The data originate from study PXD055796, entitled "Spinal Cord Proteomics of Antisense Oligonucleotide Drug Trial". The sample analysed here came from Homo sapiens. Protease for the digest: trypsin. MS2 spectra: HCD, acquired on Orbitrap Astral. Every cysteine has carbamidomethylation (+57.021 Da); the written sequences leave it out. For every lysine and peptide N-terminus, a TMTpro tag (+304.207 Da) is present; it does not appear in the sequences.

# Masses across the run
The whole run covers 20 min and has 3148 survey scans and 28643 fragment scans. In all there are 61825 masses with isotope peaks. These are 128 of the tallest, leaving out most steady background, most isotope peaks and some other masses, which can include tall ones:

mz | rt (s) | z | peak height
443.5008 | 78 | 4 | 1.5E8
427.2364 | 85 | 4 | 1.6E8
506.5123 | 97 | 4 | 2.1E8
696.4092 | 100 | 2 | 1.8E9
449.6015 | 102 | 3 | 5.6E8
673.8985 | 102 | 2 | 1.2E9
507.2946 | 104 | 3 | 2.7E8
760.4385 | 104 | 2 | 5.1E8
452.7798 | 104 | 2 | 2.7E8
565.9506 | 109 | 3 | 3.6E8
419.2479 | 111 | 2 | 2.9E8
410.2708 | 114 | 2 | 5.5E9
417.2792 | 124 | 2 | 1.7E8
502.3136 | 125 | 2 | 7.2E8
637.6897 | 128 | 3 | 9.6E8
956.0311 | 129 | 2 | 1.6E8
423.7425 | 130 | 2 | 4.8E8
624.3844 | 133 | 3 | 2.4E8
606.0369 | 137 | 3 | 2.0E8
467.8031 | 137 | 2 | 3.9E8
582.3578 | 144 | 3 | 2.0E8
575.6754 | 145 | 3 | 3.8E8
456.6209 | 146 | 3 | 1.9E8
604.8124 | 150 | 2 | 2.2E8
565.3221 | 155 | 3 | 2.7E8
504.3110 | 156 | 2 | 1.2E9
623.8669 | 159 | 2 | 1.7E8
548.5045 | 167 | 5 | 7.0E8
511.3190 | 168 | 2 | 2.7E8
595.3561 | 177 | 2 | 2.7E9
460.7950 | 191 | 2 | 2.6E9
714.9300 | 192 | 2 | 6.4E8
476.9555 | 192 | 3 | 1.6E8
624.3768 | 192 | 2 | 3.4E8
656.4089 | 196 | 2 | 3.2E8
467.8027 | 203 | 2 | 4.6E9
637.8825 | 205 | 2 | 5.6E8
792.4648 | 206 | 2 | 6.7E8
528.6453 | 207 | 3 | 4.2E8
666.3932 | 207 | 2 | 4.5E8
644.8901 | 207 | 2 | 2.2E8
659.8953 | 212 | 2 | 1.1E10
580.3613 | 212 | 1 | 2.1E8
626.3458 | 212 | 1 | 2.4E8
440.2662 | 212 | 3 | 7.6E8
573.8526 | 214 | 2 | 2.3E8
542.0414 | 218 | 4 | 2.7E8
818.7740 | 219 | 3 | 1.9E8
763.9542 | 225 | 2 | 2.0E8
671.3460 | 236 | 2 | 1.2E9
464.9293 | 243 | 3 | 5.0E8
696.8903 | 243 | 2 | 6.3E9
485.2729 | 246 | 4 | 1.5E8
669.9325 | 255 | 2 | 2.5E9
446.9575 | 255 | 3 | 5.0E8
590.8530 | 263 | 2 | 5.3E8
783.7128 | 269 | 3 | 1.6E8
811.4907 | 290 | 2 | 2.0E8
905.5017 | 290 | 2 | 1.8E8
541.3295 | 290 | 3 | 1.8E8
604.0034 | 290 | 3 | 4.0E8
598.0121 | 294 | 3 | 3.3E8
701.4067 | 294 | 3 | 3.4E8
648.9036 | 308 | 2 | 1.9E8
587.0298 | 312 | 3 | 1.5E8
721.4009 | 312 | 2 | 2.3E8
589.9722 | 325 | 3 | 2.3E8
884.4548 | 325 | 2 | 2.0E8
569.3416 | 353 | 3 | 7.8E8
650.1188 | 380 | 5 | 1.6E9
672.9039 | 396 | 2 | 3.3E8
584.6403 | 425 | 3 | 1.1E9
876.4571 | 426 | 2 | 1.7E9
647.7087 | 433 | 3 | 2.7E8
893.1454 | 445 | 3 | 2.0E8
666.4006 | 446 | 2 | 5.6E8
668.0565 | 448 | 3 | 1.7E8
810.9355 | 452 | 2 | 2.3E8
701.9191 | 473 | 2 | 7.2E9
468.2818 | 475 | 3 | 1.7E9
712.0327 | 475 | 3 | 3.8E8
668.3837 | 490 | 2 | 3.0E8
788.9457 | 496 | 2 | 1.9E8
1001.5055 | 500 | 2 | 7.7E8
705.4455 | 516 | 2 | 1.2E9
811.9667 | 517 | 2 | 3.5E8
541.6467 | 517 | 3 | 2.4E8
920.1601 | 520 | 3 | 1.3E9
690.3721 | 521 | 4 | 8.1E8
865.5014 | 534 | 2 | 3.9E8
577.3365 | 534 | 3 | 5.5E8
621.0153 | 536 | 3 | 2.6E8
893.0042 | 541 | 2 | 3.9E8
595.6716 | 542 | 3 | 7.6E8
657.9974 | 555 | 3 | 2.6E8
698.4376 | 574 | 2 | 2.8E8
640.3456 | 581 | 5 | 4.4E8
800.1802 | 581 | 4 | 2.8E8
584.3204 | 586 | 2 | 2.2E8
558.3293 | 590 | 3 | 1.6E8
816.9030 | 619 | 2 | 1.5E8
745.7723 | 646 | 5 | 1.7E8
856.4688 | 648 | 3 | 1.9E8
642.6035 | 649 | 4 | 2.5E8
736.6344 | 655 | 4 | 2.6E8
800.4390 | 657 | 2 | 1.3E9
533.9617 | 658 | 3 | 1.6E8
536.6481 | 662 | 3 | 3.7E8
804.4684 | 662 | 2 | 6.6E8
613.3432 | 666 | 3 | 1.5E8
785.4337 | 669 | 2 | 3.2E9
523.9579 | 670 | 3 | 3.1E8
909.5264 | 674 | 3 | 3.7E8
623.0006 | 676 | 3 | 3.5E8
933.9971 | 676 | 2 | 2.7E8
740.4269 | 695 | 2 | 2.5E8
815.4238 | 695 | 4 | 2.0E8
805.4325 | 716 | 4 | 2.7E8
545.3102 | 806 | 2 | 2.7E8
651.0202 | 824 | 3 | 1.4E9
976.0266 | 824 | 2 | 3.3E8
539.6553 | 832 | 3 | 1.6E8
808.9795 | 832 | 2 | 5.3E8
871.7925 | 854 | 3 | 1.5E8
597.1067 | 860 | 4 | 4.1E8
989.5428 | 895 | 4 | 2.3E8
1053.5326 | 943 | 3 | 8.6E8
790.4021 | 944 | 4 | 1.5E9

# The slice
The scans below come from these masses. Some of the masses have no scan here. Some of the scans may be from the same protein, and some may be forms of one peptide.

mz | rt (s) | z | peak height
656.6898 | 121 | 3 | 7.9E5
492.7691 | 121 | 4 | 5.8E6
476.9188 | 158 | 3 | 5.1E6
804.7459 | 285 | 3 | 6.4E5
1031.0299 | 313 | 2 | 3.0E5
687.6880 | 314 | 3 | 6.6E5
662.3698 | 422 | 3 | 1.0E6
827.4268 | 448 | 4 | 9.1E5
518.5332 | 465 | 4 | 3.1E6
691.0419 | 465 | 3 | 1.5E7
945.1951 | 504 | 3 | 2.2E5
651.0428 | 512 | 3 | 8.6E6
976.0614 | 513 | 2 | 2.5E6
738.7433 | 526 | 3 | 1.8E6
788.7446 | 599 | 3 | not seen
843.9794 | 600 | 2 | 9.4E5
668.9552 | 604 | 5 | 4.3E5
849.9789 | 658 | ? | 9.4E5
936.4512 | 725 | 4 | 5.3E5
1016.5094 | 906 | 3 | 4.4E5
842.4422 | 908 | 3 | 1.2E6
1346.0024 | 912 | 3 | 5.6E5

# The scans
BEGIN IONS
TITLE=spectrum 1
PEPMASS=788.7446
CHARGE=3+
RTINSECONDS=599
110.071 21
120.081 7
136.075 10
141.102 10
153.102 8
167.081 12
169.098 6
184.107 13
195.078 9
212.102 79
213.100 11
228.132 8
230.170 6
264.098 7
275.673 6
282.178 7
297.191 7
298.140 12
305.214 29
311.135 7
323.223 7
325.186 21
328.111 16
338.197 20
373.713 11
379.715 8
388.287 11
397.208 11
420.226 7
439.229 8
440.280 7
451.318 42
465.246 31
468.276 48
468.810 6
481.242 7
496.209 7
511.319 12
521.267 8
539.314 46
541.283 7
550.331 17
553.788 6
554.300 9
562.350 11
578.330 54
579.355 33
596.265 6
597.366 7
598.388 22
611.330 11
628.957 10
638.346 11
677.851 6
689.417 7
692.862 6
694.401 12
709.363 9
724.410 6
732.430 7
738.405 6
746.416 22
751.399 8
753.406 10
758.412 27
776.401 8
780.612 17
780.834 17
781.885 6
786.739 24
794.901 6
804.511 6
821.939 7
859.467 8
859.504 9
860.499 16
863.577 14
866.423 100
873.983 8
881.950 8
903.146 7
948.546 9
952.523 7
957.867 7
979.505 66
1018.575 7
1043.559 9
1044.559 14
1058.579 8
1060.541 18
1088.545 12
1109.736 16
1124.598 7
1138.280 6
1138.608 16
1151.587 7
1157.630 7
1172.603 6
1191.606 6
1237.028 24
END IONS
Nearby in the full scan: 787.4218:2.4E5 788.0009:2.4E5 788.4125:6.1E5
Peptide call: unknown

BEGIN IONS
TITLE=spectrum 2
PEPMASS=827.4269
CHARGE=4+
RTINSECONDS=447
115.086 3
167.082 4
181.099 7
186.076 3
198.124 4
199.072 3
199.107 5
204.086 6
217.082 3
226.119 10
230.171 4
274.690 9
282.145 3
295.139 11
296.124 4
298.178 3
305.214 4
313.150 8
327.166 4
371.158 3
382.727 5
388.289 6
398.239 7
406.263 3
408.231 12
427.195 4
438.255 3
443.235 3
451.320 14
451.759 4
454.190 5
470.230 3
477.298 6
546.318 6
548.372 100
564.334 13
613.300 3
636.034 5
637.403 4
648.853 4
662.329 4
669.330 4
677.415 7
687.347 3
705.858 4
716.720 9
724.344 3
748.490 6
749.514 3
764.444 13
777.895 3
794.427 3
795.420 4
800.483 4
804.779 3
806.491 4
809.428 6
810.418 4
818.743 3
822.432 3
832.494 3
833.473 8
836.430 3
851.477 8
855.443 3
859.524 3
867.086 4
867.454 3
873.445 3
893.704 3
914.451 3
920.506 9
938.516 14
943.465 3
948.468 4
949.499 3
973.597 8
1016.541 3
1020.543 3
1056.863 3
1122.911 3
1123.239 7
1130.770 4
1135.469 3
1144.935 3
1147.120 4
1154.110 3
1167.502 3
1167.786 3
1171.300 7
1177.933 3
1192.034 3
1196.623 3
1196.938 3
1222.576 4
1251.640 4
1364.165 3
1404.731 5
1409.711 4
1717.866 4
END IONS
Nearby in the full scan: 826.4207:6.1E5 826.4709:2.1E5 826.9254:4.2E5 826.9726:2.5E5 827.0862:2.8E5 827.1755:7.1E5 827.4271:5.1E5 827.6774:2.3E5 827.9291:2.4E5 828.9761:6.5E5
Peptide call: TASISSSPSEGTPTVGSYGCTPQSLPK isolated at M+2
Probability: 0.99
From: La-related protein 1 (LARP1, Q6PKG0)
Peak annotations: 181.099 is internal TP-H2O, 198.124 is internal PQ-CO, 199.072 is internal SE-H2O, 199.107 is internal TP, 217.082 is internal SE, 226.119 is internal PQ, 274.690 is y(2) 2+, 295.139 is internal PQS-H2O, 298.178 is internal PTV, 305.214 is whole tag, 313.150 is internal PQS, 327.166 is internal TPQ, 371.158 is internal PSEG, 406.263 is b(1), 451.320 is y(1), 477.298 is b(2), 546.318 is b(3)-H2O, 548.372 is y(2), 564.334 is b(3), 677.415 is b(4), 748.490 is y(4), 764.444 is b(5), 822.432 is precursor-H2O 4+, 833.473 is b(6)-H2O, 851.477 is b(6), 859.524 is y(5)-NH3, 920.506 is b(7)-H2O, 938.516 is b(7), 973.597 is y(6), 1251.640 is b(10), 1409.711 is b(12)

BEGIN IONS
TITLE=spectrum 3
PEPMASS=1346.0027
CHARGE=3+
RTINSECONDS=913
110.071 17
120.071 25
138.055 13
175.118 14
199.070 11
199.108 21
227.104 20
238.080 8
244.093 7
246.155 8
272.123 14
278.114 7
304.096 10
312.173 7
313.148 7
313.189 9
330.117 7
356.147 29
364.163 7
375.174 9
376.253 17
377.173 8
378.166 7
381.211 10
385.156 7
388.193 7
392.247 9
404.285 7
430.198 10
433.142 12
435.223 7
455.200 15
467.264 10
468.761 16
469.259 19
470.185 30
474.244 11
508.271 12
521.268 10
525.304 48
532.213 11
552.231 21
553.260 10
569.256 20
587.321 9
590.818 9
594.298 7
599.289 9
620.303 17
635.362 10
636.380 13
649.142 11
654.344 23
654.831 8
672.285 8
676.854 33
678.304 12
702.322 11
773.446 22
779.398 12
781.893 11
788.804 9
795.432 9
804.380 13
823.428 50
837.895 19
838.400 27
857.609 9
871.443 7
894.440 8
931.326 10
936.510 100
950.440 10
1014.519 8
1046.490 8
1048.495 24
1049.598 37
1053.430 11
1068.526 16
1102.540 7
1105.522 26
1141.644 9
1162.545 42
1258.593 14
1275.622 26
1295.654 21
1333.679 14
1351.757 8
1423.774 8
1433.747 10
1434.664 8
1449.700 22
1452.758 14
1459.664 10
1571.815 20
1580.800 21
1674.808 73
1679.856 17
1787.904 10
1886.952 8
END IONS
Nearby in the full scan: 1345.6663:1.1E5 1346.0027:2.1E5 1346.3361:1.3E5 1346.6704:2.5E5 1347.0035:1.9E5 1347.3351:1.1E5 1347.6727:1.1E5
Peptide call: ASATGMIIMDGVEVPEENVLPGASSLGGPFGCLNNAR isolated at M+1
Probability: 0.98
From: Glutaryl-CoA dehydrogenase, mitochondrial (GCDH, Q92947)
Peak annotations: 175.118 is y(1), 246.155 is y(2), 272.123 is internal DGV, 304.096 is internal MDG, 313.148 is internal PGAS, 356.147 is internal PEE, 376.253 is b(1), 470.185 is internal PEEN, 474.244 is y(4), 553.260 is y(10) 2+, 569.256 is internal PEENV, 587.321 is y(5), 635.362 is b(4), 795.432 is a(6), 804.380 is y(7), 823.428 is b(6), 837.895 is y(17) 2+, 838.400 is y(17) 2+ isotope, 894.440 is y(18) 2+, 936.510 is b(7), 1048.495 is y(9), 1049.598 is b(8), 1105.522 is y(10), 1162.545 is y(11), 1258.593 is y(12)-NH3, 1275.622 is y(12), 1295.654 is b(10), 1433.747 is b(12)-H2O, 1449.700 is y(14), 1580.800 is b(13), 1674.808 is y(17), 1679.856 is b(14), 1787.904 is y(18), 1886.952 is y(19)

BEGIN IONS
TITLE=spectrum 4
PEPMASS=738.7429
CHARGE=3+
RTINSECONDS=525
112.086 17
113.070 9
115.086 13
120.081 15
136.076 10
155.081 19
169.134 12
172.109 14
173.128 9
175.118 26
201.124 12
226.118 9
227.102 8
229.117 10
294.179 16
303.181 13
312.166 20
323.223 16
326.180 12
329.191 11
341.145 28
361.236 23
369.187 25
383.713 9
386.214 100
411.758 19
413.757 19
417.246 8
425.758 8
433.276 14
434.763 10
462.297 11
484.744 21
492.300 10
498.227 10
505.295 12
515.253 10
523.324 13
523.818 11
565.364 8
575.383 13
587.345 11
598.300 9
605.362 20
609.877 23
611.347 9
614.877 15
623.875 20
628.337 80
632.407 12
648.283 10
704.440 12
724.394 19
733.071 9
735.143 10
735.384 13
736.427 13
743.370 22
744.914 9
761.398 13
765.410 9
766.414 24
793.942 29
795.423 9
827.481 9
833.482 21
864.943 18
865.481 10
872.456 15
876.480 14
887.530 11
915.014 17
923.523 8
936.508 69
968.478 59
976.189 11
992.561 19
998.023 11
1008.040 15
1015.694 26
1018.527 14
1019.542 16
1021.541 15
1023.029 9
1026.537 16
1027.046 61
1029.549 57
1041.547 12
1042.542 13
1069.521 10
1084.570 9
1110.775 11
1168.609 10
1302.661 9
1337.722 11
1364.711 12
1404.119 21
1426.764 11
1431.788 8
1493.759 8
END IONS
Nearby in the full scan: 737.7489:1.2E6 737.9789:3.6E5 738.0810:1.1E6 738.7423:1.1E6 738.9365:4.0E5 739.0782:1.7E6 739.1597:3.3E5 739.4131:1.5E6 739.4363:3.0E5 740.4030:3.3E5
Peptide call: FLREPVVTPQDLEGPGR
Probability: 0.99
From: Microtubule-associated protein 1S (MAP1S, Q66K74)
Peak annotations: 112.086 is immonium R-NH3, 120.081 is immonium F, 175.118 is y(1), 312.166 is y(3)-NH3, 329.191 is y(3), 341.145 is internal PQD, 361.236 is b(3) 2+, 369.187 is y(4)-NH3, 386.214 is y(4), 417.246 is b(4)-NH3 2+, 425.758 is b(4) 2+, 484.744 is y(9) 2+, 498.227 is y(5)-NH3, 515.253 is y(5), 523.818 is b(6) 2+, 565.364 is b(2), 614.877 is b(8)-H2O 2+, 623.875 is b(8) 2+, 628.337 is y(6), 704.440 is b(3)-NH3, 733.071 is precursor-NH3 3+, 736.427 is b(10) 2+, 743.370 is y(7), 793.942 is b(11) 2+, 833.482 is b(4)-NH3, 915.014 is b(13) 2+, 968.478 is y(9), 1069.521 is y(10), 1364.711 is y(13), 1493.759 is y(14)

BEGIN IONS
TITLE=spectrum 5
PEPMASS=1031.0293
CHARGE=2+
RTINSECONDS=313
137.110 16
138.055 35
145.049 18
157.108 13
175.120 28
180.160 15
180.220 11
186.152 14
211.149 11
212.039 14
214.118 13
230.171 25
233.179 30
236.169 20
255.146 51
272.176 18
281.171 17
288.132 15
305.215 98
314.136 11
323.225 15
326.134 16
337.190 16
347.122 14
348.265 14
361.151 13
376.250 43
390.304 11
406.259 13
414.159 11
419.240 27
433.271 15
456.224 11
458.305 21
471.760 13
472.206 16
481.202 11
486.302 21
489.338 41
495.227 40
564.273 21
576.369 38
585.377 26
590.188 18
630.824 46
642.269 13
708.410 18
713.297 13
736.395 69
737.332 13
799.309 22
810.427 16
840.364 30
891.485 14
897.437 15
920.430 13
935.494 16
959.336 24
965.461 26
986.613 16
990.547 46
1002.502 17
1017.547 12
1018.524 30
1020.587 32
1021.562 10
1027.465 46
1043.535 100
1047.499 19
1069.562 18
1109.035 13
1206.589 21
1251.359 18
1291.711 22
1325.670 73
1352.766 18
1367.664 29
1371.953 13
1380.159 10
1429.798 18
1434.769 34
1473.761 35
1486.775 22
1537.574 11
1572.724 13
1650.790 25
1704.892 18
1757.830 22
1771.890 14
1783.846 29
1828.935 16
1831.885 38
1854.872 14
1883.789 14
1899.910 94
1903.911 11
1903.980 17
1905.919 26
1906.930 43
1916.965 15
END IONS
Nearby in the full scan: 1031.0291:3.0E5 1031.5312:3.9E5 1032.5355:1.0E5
Peptide call: ALSCPGQPSNCVTIPR
Probability: 0.99
From: Mothers against decapentaplegic homolog 1 (SMAD1, Q15797)
Peak annotations: 157.108 is y(1)-H2O, 175.120 is y(1), 255.146 is y(2)-NH3, 272.176 is y(2), 305.215 is whole tag, 376.250 is b(1), 486.302 is y(4), 489.338 is b(2), 576.369 is b(3), 585.377 is y(5), 708.410 is a(4), 736.395 is b(4), 1018.524 is b(7), 1043.535 is y(9), 1325.670 is y(12), 1572.724 is y(14), 1771.890 is b(14)-H2O

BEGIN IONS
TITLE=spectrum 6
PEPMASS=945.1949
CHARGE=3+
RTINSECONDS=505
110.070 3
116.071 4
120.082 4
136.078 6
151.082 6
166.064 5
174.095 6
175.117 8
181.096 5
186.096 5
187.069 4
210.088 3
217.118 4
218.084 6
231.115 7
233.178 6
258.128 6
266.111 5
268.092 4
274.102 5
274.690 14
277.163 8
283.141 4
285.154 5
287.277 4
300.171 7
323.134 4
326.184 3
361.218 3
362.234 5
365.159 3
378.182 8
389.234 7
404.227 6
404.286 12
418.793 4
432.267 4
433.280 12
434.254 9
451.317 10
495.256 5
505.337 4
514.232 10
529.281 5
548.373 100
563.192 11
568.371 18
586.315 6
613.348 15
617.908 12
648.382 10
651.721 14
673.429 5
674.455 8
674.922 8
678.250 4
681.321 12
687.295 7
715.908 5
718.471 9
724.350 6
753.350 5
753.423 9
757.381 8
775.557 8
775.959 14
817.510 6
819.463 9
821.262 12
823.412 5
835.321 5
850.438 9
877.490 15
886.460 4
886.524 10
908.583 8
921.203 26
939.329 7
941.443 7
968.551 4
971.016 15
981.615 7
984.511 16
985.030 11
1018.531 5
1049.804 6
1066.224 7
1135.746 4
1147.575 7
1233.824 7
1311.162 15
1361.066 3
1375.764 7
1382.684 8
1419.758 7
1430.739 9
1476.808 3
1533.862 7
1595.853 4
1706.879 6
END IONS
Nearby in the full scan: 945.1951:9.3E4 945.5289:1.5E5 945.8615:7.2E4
Peptide call: KVVEAVNSDSDSEFGIPK
Probability: 0.98
From: DNA topoisomerase 2-beta (TOP2B, Q02880)
Peak annotations: 120.082 is immonium F, 274.690 is y(2) 2+, 285.154 is internal AVN, 418.793 is b(2) 2+, 433.280 is y(5) 2+, 451.317 is y(1), 548.373 is y(2), 568.371 is b(5) 2+, 617.908 is b(6) 2+, 674.922 is b(7) 2+, 718.471 is y(4), 775.959 is b(9) 2+, 819.463 is b(10) 2+, 941.443 is y(15)-NH3 2+, 985.030 is b(13) 2+, 1135.746 is b(5), 1533.862 is b(9)-NH3

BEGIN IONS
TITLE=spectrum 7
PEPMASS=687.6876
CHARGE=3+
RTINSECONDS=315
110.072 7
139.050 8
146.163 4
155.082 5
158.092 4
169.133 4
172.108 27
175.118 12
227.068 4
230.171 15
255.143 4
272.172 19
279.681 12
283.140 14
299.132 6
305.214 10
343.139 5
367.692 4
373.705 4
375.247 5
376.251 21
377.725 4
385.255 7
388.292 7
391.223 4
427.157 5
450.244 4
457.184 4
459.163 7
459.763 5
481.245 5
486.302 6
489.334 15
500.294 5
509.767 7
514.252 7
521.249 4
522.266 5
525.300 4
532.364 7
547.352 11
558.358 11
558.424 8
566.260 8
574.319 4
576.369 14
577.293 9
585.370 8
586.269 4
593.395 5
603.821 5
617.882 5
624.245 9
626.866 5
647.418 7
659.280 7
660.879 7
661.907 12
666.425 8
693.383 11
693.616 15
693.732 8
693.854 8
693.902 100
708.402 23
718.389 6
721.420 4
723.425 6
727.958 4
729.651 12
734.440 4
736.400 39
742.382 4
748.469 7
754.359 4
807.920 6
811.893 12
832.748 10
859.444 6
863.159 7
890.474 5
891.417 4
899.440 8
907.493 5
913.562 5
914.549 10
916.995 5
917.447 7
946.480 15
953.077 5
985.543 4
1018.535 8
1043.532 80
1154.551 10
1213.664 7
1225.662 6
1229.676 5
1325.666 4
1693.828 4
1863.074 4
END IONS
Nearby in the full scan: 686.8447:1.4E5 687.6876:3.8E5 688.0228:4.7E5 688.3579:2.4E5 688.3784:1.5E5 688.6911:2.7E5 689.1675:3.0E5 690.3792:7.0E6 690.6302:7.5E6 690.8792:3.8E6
The same neutral mass as scan 5, at another charge and at about the same time. The peaks in common include scan 5's b(4), b(7), y(1), y(2), y(4), y(5), y(9) and y(12).
Peptide call: ALSCPGQPSNCVTIPR
Probability: 0.99
From: Mothers against decapentaplegic homolog 1 (SMAD1, Q15797)
Peak annotations: 158.092 is y(1)-NH3, 175.118 is y(1), 255.143 is y(2)-NH3, 272.172 is y(2), 283.140 is internal PGQ, 299.132 is internal PSN, 305.214 is whole tag, 376.251 is b(1), 385.255 is y(3), 459.163 is internal PSNC, 486.302 is y(4), 489.334 is b(2), 522.266 is y(9) 2+, 558.358 is b(3)-H2O, 576.369 is b(3), 577.293 is y(10)-H2O 2+, 585.370 is y(5), 659.280 is internal PSNCVT, 708.402 is a(4), 718.389 is b(4)-H2O, 736.400 is b(4), 859.444 is y(7), 890.474 is b(6), 946.480 is y(8), 1018.535 is b(7), 1043.532 is y(9), 1154.551 is y(10)-NH3, 1325.666 is y(12)

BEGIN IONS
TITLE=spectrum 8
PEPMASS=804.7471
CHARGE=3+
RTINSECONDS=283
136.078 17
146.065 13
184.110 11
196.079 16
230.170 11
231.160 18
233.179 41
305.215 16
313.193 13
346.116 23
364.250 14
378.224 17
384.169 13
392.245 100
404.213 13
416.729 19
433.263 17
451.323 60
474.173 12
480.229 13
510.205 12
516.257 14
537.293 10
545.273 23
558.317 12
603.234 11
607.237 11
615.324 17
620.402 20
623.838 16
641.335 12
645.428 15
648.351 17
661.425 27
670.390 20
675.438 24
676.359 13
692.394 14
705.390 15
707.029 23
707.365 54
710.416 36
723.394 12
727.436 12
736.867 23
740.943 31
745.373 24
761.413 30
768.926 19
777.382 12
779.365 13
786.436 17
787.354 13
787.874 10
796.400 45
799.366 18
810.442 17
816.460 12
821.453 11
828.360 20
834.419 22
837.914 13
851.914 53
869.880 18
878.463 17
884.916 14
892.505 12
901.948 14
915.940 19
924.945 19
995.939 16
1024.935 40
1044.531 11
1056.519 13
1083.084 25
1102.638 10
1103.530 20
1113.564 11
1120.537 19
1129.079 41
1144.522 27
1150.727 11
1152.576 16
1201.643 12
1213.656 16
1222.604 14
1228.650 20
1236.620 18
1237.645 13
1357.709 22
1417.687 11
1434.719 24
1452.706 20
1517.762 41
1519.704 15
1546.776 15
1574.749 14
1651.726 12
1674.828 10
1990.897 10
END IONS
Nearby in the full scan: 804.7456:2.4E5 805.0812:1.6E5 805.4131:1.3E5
Peptide call: RLEYESFQCGQQMK
Probability: 0.99
From: Protein GOLM2 (GOLM2, Q6P4E1)
Peak annotations: 136.078 is immonium Y, 231.160 is b(1) 2+, 305.215 is whole tag, 451.323 is y(1), 615.324 is b(7) 2+, 675.438 is a(3), 710.416 is y(3), 779.365 is b(10)-NH3 2+, 787.874 is b(10) 2+, 821.453 is y(4)-NH3, 851.914 is b(11) 2+, 878.463 is y(5)-NH3, 915.940 is b(12) 2+, 1357.709 is b(8), 1417.687 is y(9), 1517.762 is b(9), 1574.749 is b(10)

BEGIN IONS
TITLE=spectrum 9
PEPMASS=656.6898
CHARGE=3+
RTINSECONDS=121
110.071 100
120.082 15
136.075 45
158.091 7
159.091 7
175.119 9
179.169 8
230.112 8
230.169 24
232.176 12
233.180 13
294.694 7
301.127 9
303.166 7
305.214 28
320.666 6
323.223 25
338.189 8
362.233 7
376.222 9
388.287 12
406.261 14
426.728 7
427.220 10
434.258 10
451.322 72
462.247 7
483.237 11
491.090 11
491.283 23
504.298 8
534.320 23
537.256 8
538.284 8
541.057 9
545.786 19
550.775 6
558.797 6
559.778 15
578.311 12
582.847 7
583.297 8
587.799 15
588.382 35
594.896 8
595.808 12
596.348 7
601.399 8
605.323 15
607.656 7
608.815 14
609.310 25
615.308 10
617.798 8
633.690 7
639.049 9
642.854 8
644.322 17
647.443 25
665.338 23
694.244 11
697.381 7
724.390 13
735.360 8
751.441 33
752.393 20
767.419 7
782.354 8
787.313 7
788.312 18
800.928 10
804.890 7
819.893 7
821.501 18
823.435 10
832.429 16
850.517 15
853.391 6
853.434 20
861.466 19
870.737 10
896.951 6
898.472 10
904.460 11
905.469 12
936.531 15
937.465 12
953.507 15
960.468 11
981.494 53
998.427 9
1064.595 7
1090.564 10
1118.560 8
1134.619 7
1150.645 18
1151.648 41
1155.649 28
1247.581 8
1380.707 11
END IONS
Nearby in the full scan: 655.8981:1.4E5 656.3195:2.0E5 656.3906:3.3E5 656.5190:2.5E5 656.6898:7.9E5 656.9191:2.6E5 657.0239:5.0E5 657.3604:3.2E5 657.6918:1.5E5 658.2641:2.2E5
Peptide call: ENGFTQHVYHK
Probability: 0.99
From: La-related protein 1 (LARP1, Q6PKG0)
Peak annotations: 110.071 is immonium H, 120.082 is immonium F, 136.075 is immonium Y, 294.694 is y(2) 2+, 305.214 is whole tag, 376.222 is y(3) 2+, 406.261 is a(1), 434.258 is b(1), 451.322 is y(1), 537.256 is internal HVYH, 550.775 is b(7)-H2O 2+, 559.778 is b(7) 2+, 588.382 is y(2), 605.323 is b(3), 609.310 is b(8) 2+, 735.360 is b(4)-NH3, 751.441 is y(3), 752.393 is b(4), 850.517 is y(4), 853.434 is b(5), 953.507 is a(6), 981.494 is b(6), 1090.564 is a(7), 1118.560 is b(7), 1380.707 is b(9)

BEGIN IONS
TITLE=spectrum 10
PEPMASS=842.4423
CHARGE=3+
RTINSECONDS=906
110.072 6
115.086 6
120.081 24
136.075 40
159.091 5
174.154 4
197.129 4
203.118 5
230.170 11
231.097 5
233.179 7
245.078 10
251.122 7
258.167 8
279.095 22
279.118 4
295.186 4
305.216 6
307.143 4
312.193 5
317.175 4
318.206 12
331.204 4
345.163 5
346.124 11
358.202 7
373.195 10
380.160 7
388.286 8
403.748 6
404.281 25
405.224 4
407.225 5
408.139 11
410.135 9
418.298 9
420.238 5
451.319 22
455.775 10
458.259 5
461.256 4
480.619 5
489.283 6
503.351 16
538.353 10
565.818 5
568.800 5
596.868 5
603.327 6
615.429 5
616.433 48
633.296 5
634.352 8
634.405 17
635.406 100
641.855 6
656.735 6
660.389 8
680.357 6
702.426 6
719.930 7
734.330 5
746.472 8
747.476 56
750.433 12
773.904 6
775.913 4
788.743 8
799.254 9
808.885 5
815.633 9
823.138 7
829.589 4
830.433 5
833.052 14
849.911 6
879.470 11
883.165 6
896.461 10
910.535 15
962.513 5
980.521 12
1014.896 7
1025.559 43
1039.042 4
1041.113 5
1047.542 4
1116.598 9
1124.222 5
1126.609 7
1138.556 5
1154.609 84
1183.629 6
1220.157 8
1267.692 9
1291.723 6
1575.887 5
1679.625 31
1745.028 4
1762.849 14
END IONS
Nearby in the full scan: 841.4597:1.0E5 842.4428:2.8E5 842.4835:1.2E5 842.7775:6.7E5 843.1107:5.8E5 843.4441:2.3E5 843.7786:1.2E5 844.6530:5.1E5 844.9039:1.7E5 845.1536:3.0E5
Peptide call: VVLMYDEIFMTEDPSK
Probability: 0.99
From: Armadillo-like helical domain-containing protein 3 (ARMH3, Q5T2E6)
Peak annotations: 120.081 is immonium F, 136.075 is immonium Y, 231.097 is internal TE, 245.078 is internal DE, 251.122 is internal FM-CO, 279.095 is internal YD, 279.118 is internal FM, 305.216 is whole tag, 318.206 is y(3) 2+, 346.124 is internal TED, 380.160 is internal FMT, 404.281 is b(1), 408.139 is internal YDE, 410.135 is internal MYD, 451.319 is y(1), 503.351 is b(2), 538.353 is y(2), 616.433 is b(3), 635.406 is y(3), 747.476 is b(4), 750.433 is y(4), 879.470 is y(5), 910.535 is b(5), 962.513 is y(6)-H2O, 980.521 is y(6), 1025.559 is b(6), 1126.609 is a(7), 1154.609 is b(7), 1267.692 is b(8)

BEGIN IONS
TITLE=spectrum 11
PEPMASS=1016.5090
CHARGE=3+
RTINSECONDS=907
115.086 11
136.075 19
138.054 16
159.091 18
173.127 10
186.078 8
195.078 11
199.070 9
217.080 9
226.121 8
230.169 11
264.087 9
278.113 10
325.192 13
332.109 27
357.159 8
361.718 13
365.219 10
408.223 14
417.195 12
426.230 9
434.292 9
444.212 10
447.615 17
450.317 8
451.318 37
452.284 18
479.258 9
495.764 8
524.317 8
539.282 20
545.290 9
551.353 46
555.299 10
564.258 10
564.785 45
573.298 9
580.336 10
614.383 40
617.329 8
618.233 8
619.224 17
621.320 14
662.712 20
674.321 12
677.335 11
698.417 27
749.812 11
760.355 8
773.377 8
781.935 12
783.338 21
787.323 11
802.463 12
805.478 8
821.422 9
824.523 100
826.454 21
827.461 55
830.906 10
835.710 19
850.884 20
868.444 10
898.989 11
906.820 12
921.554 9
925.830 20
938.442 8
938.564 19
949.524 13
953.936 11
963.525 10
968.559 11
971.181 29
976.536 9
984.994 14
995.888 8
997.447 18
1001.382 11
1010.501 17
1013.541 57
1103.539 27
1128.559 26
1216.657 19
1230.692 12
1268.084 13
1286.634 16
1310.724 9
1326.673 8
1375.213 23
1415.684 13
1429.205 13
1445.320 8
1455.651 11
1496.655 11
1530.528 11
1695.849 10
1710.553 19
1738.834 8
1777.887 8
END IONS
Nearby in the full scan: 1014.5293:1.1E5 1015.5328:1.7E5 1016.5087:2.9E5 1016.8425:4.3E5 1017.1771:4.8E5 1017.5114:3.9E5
Peptide call: FVFEWDASEDTSIDYNPLYK
Probability: 0.99
From: Probable ATP-dependent RNA helicase DDX23 (DDX23, Q9BUQ8)
Peak annotations: 136.075 is immonium Y, 159.091 is immonium W, 332.109 is internal SED, 417.195 is internal DTSI, 434.292 is y(1)-NH3, 451.318 is y(1), 452.284 is b(1), 551.353 is b(2), 614.383 is y(2), 698.417 is b(3), 824.523 is y(4), 827.461 is b(4), 938.564 is y(5), 1010.501 is precursor-H2O 3+, 1013.541 is b(5), 1128.559 is b(6), 1216.657 is y(7), 1286.634 is b(8), 1415.684 is b(9)

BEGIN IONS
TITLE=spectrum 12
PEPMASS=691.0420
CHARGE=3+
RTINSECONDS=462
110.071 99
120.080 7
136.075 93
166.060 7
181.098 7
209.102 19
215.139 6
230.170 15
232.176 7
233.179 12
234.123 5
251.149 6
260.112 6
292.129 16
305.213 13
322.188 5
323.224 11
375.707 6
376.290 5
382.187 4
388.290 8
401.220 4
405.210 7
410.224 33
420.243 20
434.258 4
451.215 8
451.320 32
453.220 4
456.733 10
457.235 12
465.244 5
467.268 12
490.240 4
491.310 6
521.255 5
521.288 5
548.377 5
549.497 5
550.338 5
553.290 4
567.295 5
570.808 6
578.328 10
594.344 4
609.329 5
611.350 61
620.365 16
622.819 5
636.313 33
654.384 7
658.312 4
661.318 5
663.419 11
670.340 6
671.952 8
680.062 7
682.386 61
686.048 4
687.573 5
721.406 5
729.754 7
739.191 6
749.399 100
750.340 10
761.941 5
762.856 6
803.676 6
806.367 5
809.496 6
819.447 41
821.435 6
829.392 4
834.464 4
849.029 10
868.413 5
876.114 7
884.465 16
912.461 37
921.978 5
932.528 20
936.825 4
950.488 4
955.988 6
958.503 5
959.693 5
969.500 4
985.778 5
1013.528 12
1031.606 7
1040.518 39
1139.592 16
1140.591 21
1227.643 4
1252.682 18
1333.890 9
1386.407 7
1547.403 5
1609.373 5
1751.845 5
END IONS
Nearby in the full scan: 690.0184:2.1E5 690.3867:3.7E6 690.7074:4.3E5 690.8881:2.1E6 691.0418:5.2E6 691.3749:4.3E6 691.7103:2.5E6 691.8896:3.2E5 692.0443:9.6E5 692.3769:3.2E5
Peptide call: DSELYQVLHACK
Probability: 0.99
From: Dihydropyrimidinase-related protein 5 (DPYSL5, Q9BPU6)
Peak annotations: 110.071 is immonium H, 136.075 is immonium Y, 209.102 is internal HA, 251.149 is internal LH, 292.129 is internal YQ, 305.213 is whole tag, 322.188 is internal LHA, 405.210 is internal LYQ, 410.224 is y(4) 2+, 420.243 is b(1), 451.320 is y(1), 611.350 is y(2), 636.313 is b(3), 682.386 is y(3), 721.406 is a(4), 749.399 is b(4), 819.447 is y(4), 884.465 is a(5), 912.461 is b(5), 932.528 is y(5), 1031.606 is y(6), 1040.518 is b(6), 1139.592 is b(7), 1140.591 is b(7) isotope, 1252.682 is b(8)

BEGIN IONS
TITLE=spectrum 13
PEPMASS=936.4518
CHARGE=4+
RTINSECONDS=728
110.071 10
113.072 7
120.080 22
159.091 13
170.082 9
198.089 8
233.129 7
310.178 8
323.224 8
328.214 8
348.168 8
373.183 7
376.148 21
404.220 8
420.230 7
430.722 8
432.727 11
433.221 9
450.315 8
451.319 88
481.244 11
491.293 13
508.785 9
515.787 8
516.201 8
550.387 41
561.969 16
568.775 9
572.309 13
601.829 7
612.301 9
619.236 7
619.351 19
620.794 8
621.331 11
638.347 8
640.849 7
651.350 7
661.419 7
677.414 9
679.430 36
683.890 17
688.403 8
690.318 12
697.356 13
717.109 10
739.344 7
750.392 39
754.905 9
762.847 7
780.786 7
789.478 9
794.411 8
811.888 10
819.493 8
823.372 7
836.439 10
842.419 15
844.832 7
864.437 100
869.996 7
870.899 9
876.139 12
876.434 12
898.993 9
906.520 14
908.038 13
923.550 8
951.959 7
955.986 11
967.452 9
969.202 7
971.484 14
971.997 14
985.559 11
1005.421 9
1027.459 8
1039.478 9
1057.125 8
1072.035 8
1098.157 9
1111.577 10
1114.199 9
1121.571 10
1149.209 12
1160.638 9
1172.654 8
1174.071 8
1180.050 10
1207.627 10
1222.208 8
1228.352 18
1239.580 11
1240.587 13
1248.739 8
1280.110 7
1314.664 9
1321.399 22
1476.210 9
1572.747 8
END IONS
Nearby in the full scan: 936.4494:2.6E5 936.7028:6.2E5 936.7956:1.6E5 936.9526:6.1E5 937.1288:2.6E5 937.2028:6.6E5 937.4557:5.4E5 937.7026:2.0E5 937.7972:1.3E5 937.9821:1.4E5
Peptide call: WQMNPYDRGSAFAIGSDGLCCQ[Deamidated]SREVK isolated at M+1
Probability: 0.75
Lower-ranked matches: WQMNPYDRGSAFAIGSDGLCCQSREVK isolated at M+2 [0.15]
The extra dalton could be deamidation or an isotope peak.
From: ATP-dependent RNA helicase DDX1 (DDX1, Q92499)
Peak annotations, assuming the first: 120.080 is immonium F, 159.091 is immonium W, 373.183 is internal Q[Deamidated]SR, 376.148 is internal PYD, 451.319 is y(1), 491.293 is b(1), 550.387 is y(2), 619.351 is b(2), 661.419 is y(3)-H2O, 679.430 is y(3), 750.392 is b(3), 836.439 is a(4), 864.437 is b(4), 971.484 is b(14) 2+, 1174.071 is y(19) 2+, 1239.580 is b(7), 1240.587 is b(7) isotope

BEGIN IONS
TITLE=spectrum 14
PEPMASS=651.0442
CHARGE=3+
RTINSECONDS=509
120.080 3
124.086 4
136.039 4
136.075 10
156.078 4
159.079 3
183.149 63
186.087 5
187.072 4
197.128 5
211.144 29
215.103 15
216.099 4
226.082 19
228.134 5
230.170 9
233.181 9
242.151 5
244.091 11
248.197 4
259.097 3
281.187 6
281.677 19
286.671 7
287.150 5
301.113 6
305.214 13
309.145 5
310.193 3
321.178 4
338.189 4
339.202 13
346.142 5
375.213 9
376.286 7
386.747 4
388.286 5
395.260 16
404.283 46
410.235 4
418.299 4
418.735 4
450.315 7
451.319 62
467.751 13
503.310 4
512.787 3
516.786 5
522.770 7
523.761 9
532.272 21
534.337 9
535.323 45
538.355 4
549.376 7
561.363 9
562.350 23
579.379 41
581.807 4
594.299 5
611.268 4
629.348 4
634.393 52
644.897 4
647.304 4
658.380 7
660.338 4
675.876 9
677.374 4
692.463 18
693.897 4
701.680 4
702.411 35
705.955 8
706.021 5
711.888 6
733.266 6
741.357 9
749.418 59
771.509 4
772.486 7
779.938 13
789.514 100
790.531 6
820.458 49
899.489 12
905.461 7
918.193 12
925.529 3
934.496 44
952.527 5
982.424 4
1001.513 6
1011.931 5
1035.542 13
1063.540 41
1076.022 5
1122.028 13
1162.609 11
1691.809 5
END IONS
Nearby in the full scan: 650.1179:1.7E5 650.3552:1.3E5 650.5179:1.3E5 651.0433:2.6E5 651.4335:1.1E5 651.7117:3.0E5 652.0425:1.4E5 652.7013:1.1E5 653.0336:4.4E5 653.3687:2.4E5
Peptide call: VMVDANEVPIQK
Probability: 0.99
From: Glycine amidinotransferase, mitochondrial (GATM, P50440)
Peak annotations: 183.149 is internal PI-CO, 186.087 is internal AN, 187.072 is internal DA, 197.128 is internal VP, 211.144 is internal PI, 215.103 is internal VD, 216.099 is internal NE-CO, 226.082 is internal NE-H2O, 242.151 is internal IQ, 244.091 is internal NE, 281.677 is y(2)-NH3 2+, 301.113 is internal DAN, 305.214 is whole tag, 339.202 is internal PIQ, 346.142 is internal MVD, 376.286 is a(1), 386.747 is y(4)-NH3 2+, 395.260 is y(4) 2+, 404.283 is b(1), 451.319 is y(1), 535.323 is b(2), 561.363 is y(2)-H2O, 562.350 is y(2)-NH3, 579.379 is y(2), 634.393 is b(3), 692.463 is y(3), 749.418 is b(4), 771.509 is y(4)-H2O, 772.486 is y(4)-NH3, 789.514 is y(4), 820.458 is b(5), 934.496 is b(6), 1035.542 is a(7), 1063.540 is b(7), 1162.609 is b(8)

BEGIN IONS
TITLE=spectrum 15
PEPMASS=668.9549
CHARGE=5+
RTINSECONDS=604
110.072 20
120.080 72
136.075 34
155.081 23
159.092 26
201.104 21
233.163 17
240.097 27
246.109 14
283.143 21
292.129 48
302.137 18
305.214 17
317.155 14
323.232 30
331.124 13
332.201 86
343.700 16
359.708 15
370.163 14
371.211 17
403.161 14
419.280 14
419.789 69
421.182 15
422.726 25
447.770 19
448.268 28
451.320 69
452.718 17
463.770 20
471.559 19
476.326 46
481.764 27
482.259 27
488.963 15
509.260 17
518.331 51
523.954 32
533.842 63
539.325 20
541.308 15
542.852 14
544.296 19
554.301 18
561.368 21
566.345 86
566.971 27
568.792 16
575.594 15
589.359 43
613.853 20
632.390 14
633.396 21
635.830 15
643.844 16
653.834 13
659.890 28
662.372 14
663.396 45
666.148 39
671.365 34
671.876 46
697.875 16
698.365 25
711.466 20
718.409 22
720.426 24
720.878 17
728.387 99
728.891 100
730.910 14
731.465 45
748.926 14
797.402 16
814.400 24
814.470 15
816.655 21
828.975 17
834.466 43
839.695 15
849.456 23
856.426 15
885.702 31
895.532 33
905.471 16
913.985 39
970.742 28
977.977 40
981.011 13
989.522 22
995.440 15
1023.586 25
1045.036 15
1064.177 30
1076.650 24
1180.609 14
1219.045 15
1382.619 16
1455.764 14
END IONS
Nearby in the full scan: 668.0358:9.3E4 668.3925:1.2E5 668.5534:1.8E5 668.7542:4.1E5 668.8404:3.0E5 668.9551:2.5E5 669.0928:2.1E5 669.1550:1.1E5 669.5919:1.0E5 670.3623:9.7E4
Peptide call: TKIDCDNLEQYFIQQGGGPDK isolated at M+2
Probability: 0.95
From: ATP-dependent RNA helicase DDX1 (DDX1, Q92499)
Peak annotations: 120.080 is immonium F, 136.075 is immonium Y, 305.214 is whole tag, 332.201 is y(3) 2+, 419.789 is b(2) 2+, 451.320 is y(1), 476.326 is b(3) 2+, 481.764 is y(7) 2+, 533.842 is b(4) 2+, 566.345 is y(2), 613.853 is b(5) 2+, 662.372 is b(6)-H2O 2+, 663.396 is y(3), 671.365 is b(6) 2+, 720.426 is y(4), 728.387 is b(7) 2+, 728.891 is b(7) 2+ isotope, 834.466 is y(6), 849.456 is b(9) 2+, 1180.609 is b(14)-NH3 2+, 1455.764 is b(7)

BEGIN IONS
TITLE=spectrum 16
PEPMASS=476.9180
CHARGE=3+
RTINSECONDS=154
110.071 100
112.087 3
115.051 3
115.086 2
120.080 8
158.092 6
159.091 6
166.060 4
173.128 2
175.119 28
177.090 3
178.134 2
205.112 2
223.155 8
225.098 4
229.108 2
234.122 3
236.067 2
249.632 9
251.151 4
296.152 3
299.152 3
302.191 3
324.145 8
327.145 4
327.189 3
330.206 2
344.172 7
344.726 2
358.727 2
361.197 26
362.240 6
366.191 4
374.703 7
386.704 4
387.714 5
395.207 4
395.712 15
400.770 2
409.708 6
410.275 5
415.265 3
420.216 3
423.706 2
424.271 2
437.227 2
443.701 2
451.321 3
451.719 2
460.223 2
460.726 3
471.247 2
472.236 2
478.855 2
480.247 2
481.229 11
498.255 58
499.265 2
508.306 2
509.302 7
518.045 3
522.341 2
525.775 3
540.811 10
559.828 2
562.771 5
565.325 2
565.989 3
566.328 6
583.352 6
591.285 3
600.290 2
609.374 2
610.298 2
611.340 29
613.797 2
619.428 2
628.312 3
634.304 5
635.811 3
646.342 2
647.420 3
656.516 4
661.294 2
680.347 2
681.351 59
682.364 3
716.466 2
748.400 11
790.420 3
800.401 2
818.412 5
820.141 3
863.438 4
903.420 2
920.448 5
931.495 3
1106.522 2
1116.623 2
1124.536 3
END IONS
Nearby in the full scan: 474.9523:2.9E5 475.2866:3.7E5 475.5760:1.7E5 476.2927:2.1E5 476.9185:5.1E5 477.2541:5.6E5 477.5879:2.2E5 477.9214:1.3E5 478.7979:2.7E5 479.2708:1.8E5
Peptide call: GFGDHIHWR
Probability: 0.99
From: Thioredoxin domain-containing protein 12 (TXNDC12, O95881)
Peak annotations: 110.071 is immonium H, 112.087 is immonium R-NH3, 120.080 is immonium F, 158.092 is y(1)-NH3, 159.091 is immonium W, 175.119 is y(1), 223.155 is internal HI-CO, 249.632 is y(3) 2+, 251.151 is internal HI, 296.152 is internal HW-CO, 324.145 is internal HW, 344.172 is y(2)-NH3, 361.197 is y(2), 362.240 is b(1), 366.191 is y(5)-NH3 2+, 374.703 is y(5) 2+, 409.708 is b(5) 2+, 423.706 is y(6)-NH3 2+, 437.227 is internal IHW, 451.719 is y(7)-H2O 2+, 460.726 is y(7) 2+, 471.247 is precursor-NH3 3+, 480.247 is y(3)-H2O, 481.229 is y(3)-NH3, 498.255 is y(3), 509.302 is b(2), 525.775 is b(7)-H2O 2+, 566.328 is b(3), 611.340 is y(4), 681.351 is b(4), 748.400 is y(5), 790.420 is a(5), 800.401 is b(5)-H2O, 818.412 is b(5), 903.420 is y(7)-NH3, 920.448 is y(7), 931.495 is b(6)

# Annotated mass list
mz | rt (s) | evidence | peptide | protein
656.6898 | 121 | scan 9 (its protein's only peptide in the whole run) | ENGFTQHVYHK | LARP1 (rests on one peptide)
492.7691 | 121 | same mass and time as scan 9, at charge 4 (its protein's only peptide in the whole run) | ENGFTQHVYHK | LARP1 (rests on one peptide)
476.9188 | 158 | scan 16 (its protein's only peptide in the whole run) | GFGDHIHWR | TXNDC12 (rests on one peptide)
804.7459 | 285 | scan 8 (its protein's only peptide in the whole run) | RLEYESFQCGQQMK | GOLM2 (rests on one peptide)
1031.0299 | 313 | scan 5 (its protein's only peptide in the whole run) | ALSCPGQPSNCVTIPR | SMAD1 (rests on one peptide)
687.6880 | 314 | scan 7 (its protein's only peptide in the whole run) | ALSCPGQPSNCVTIPR | SMAD1 (rests on one peptide)
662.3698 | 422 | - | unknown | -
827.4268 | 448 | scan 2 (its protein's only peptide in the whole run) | TASISSSPSEGTPTVGSYGCTPQSLPK isolated at M+2 | LARP1 (rests on one peptide)
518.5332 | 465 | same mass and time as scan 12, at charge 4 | DSELYQVLHACK | DPYSL5
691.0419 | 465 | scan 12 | DSELYQVLHACK | DPYSL5
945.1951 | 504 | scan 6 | KVVEAVNSDSDSEFGIPK | TOP2B
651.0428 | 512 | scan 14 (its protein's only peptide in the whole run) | VMVDANEVPIQK | GATM (rests on one peptide)
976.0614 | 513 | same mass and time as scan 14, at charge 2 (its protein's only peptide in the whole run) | VMVDANEVPIQK | GATM (rests on one peptide)
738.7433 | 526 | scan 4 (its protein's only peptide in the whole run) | FLREPVVTPQDLEGPGR | MAP1S (rests on one peptide)
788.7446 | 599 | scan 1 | unknown | -
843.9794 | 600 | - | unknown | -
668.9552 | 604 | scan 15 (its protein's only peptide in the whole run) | TKIDCDNLEQYFIQQGGGPDK isolated at M+2 | DDX1 (rests on one peptide)
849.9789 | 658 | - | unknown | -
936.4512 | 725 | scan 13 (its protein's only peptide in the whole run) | WQMNPYDRGSAFAIGSDGLCCQ[Deamidated]SREVK isolated at M+1 (uncertain) | DDX1 (rests on one peptide)
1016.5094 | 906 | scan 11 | FVFEWDASEDTSIDYNPLYK | DDX23
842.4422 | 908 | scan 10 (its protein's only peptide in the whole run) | VVLMYDEIFMTEDPSK | ARMH3 (rests on one peptide)
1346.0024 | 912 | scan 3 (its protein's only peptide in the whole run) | ASATGMIIMDGVEVPEENVLPGASSLGGPFGCLNNAR isolated at M+1 | GCDH (rests on one peptide)

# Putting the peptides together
- Scans 2 and 9: 2 peptides of La-related protein 1 (LARP1, Q6PKG0). These scans cover residues 845-871 and 882-892 of its 1096 residues.
- Scans 13 and 15: 2 peptides of ATP-dependent RNA helicase DDX1 (DDX1, Q92499). These scans cover residues 91-117 and 515-535 of its 740 residues.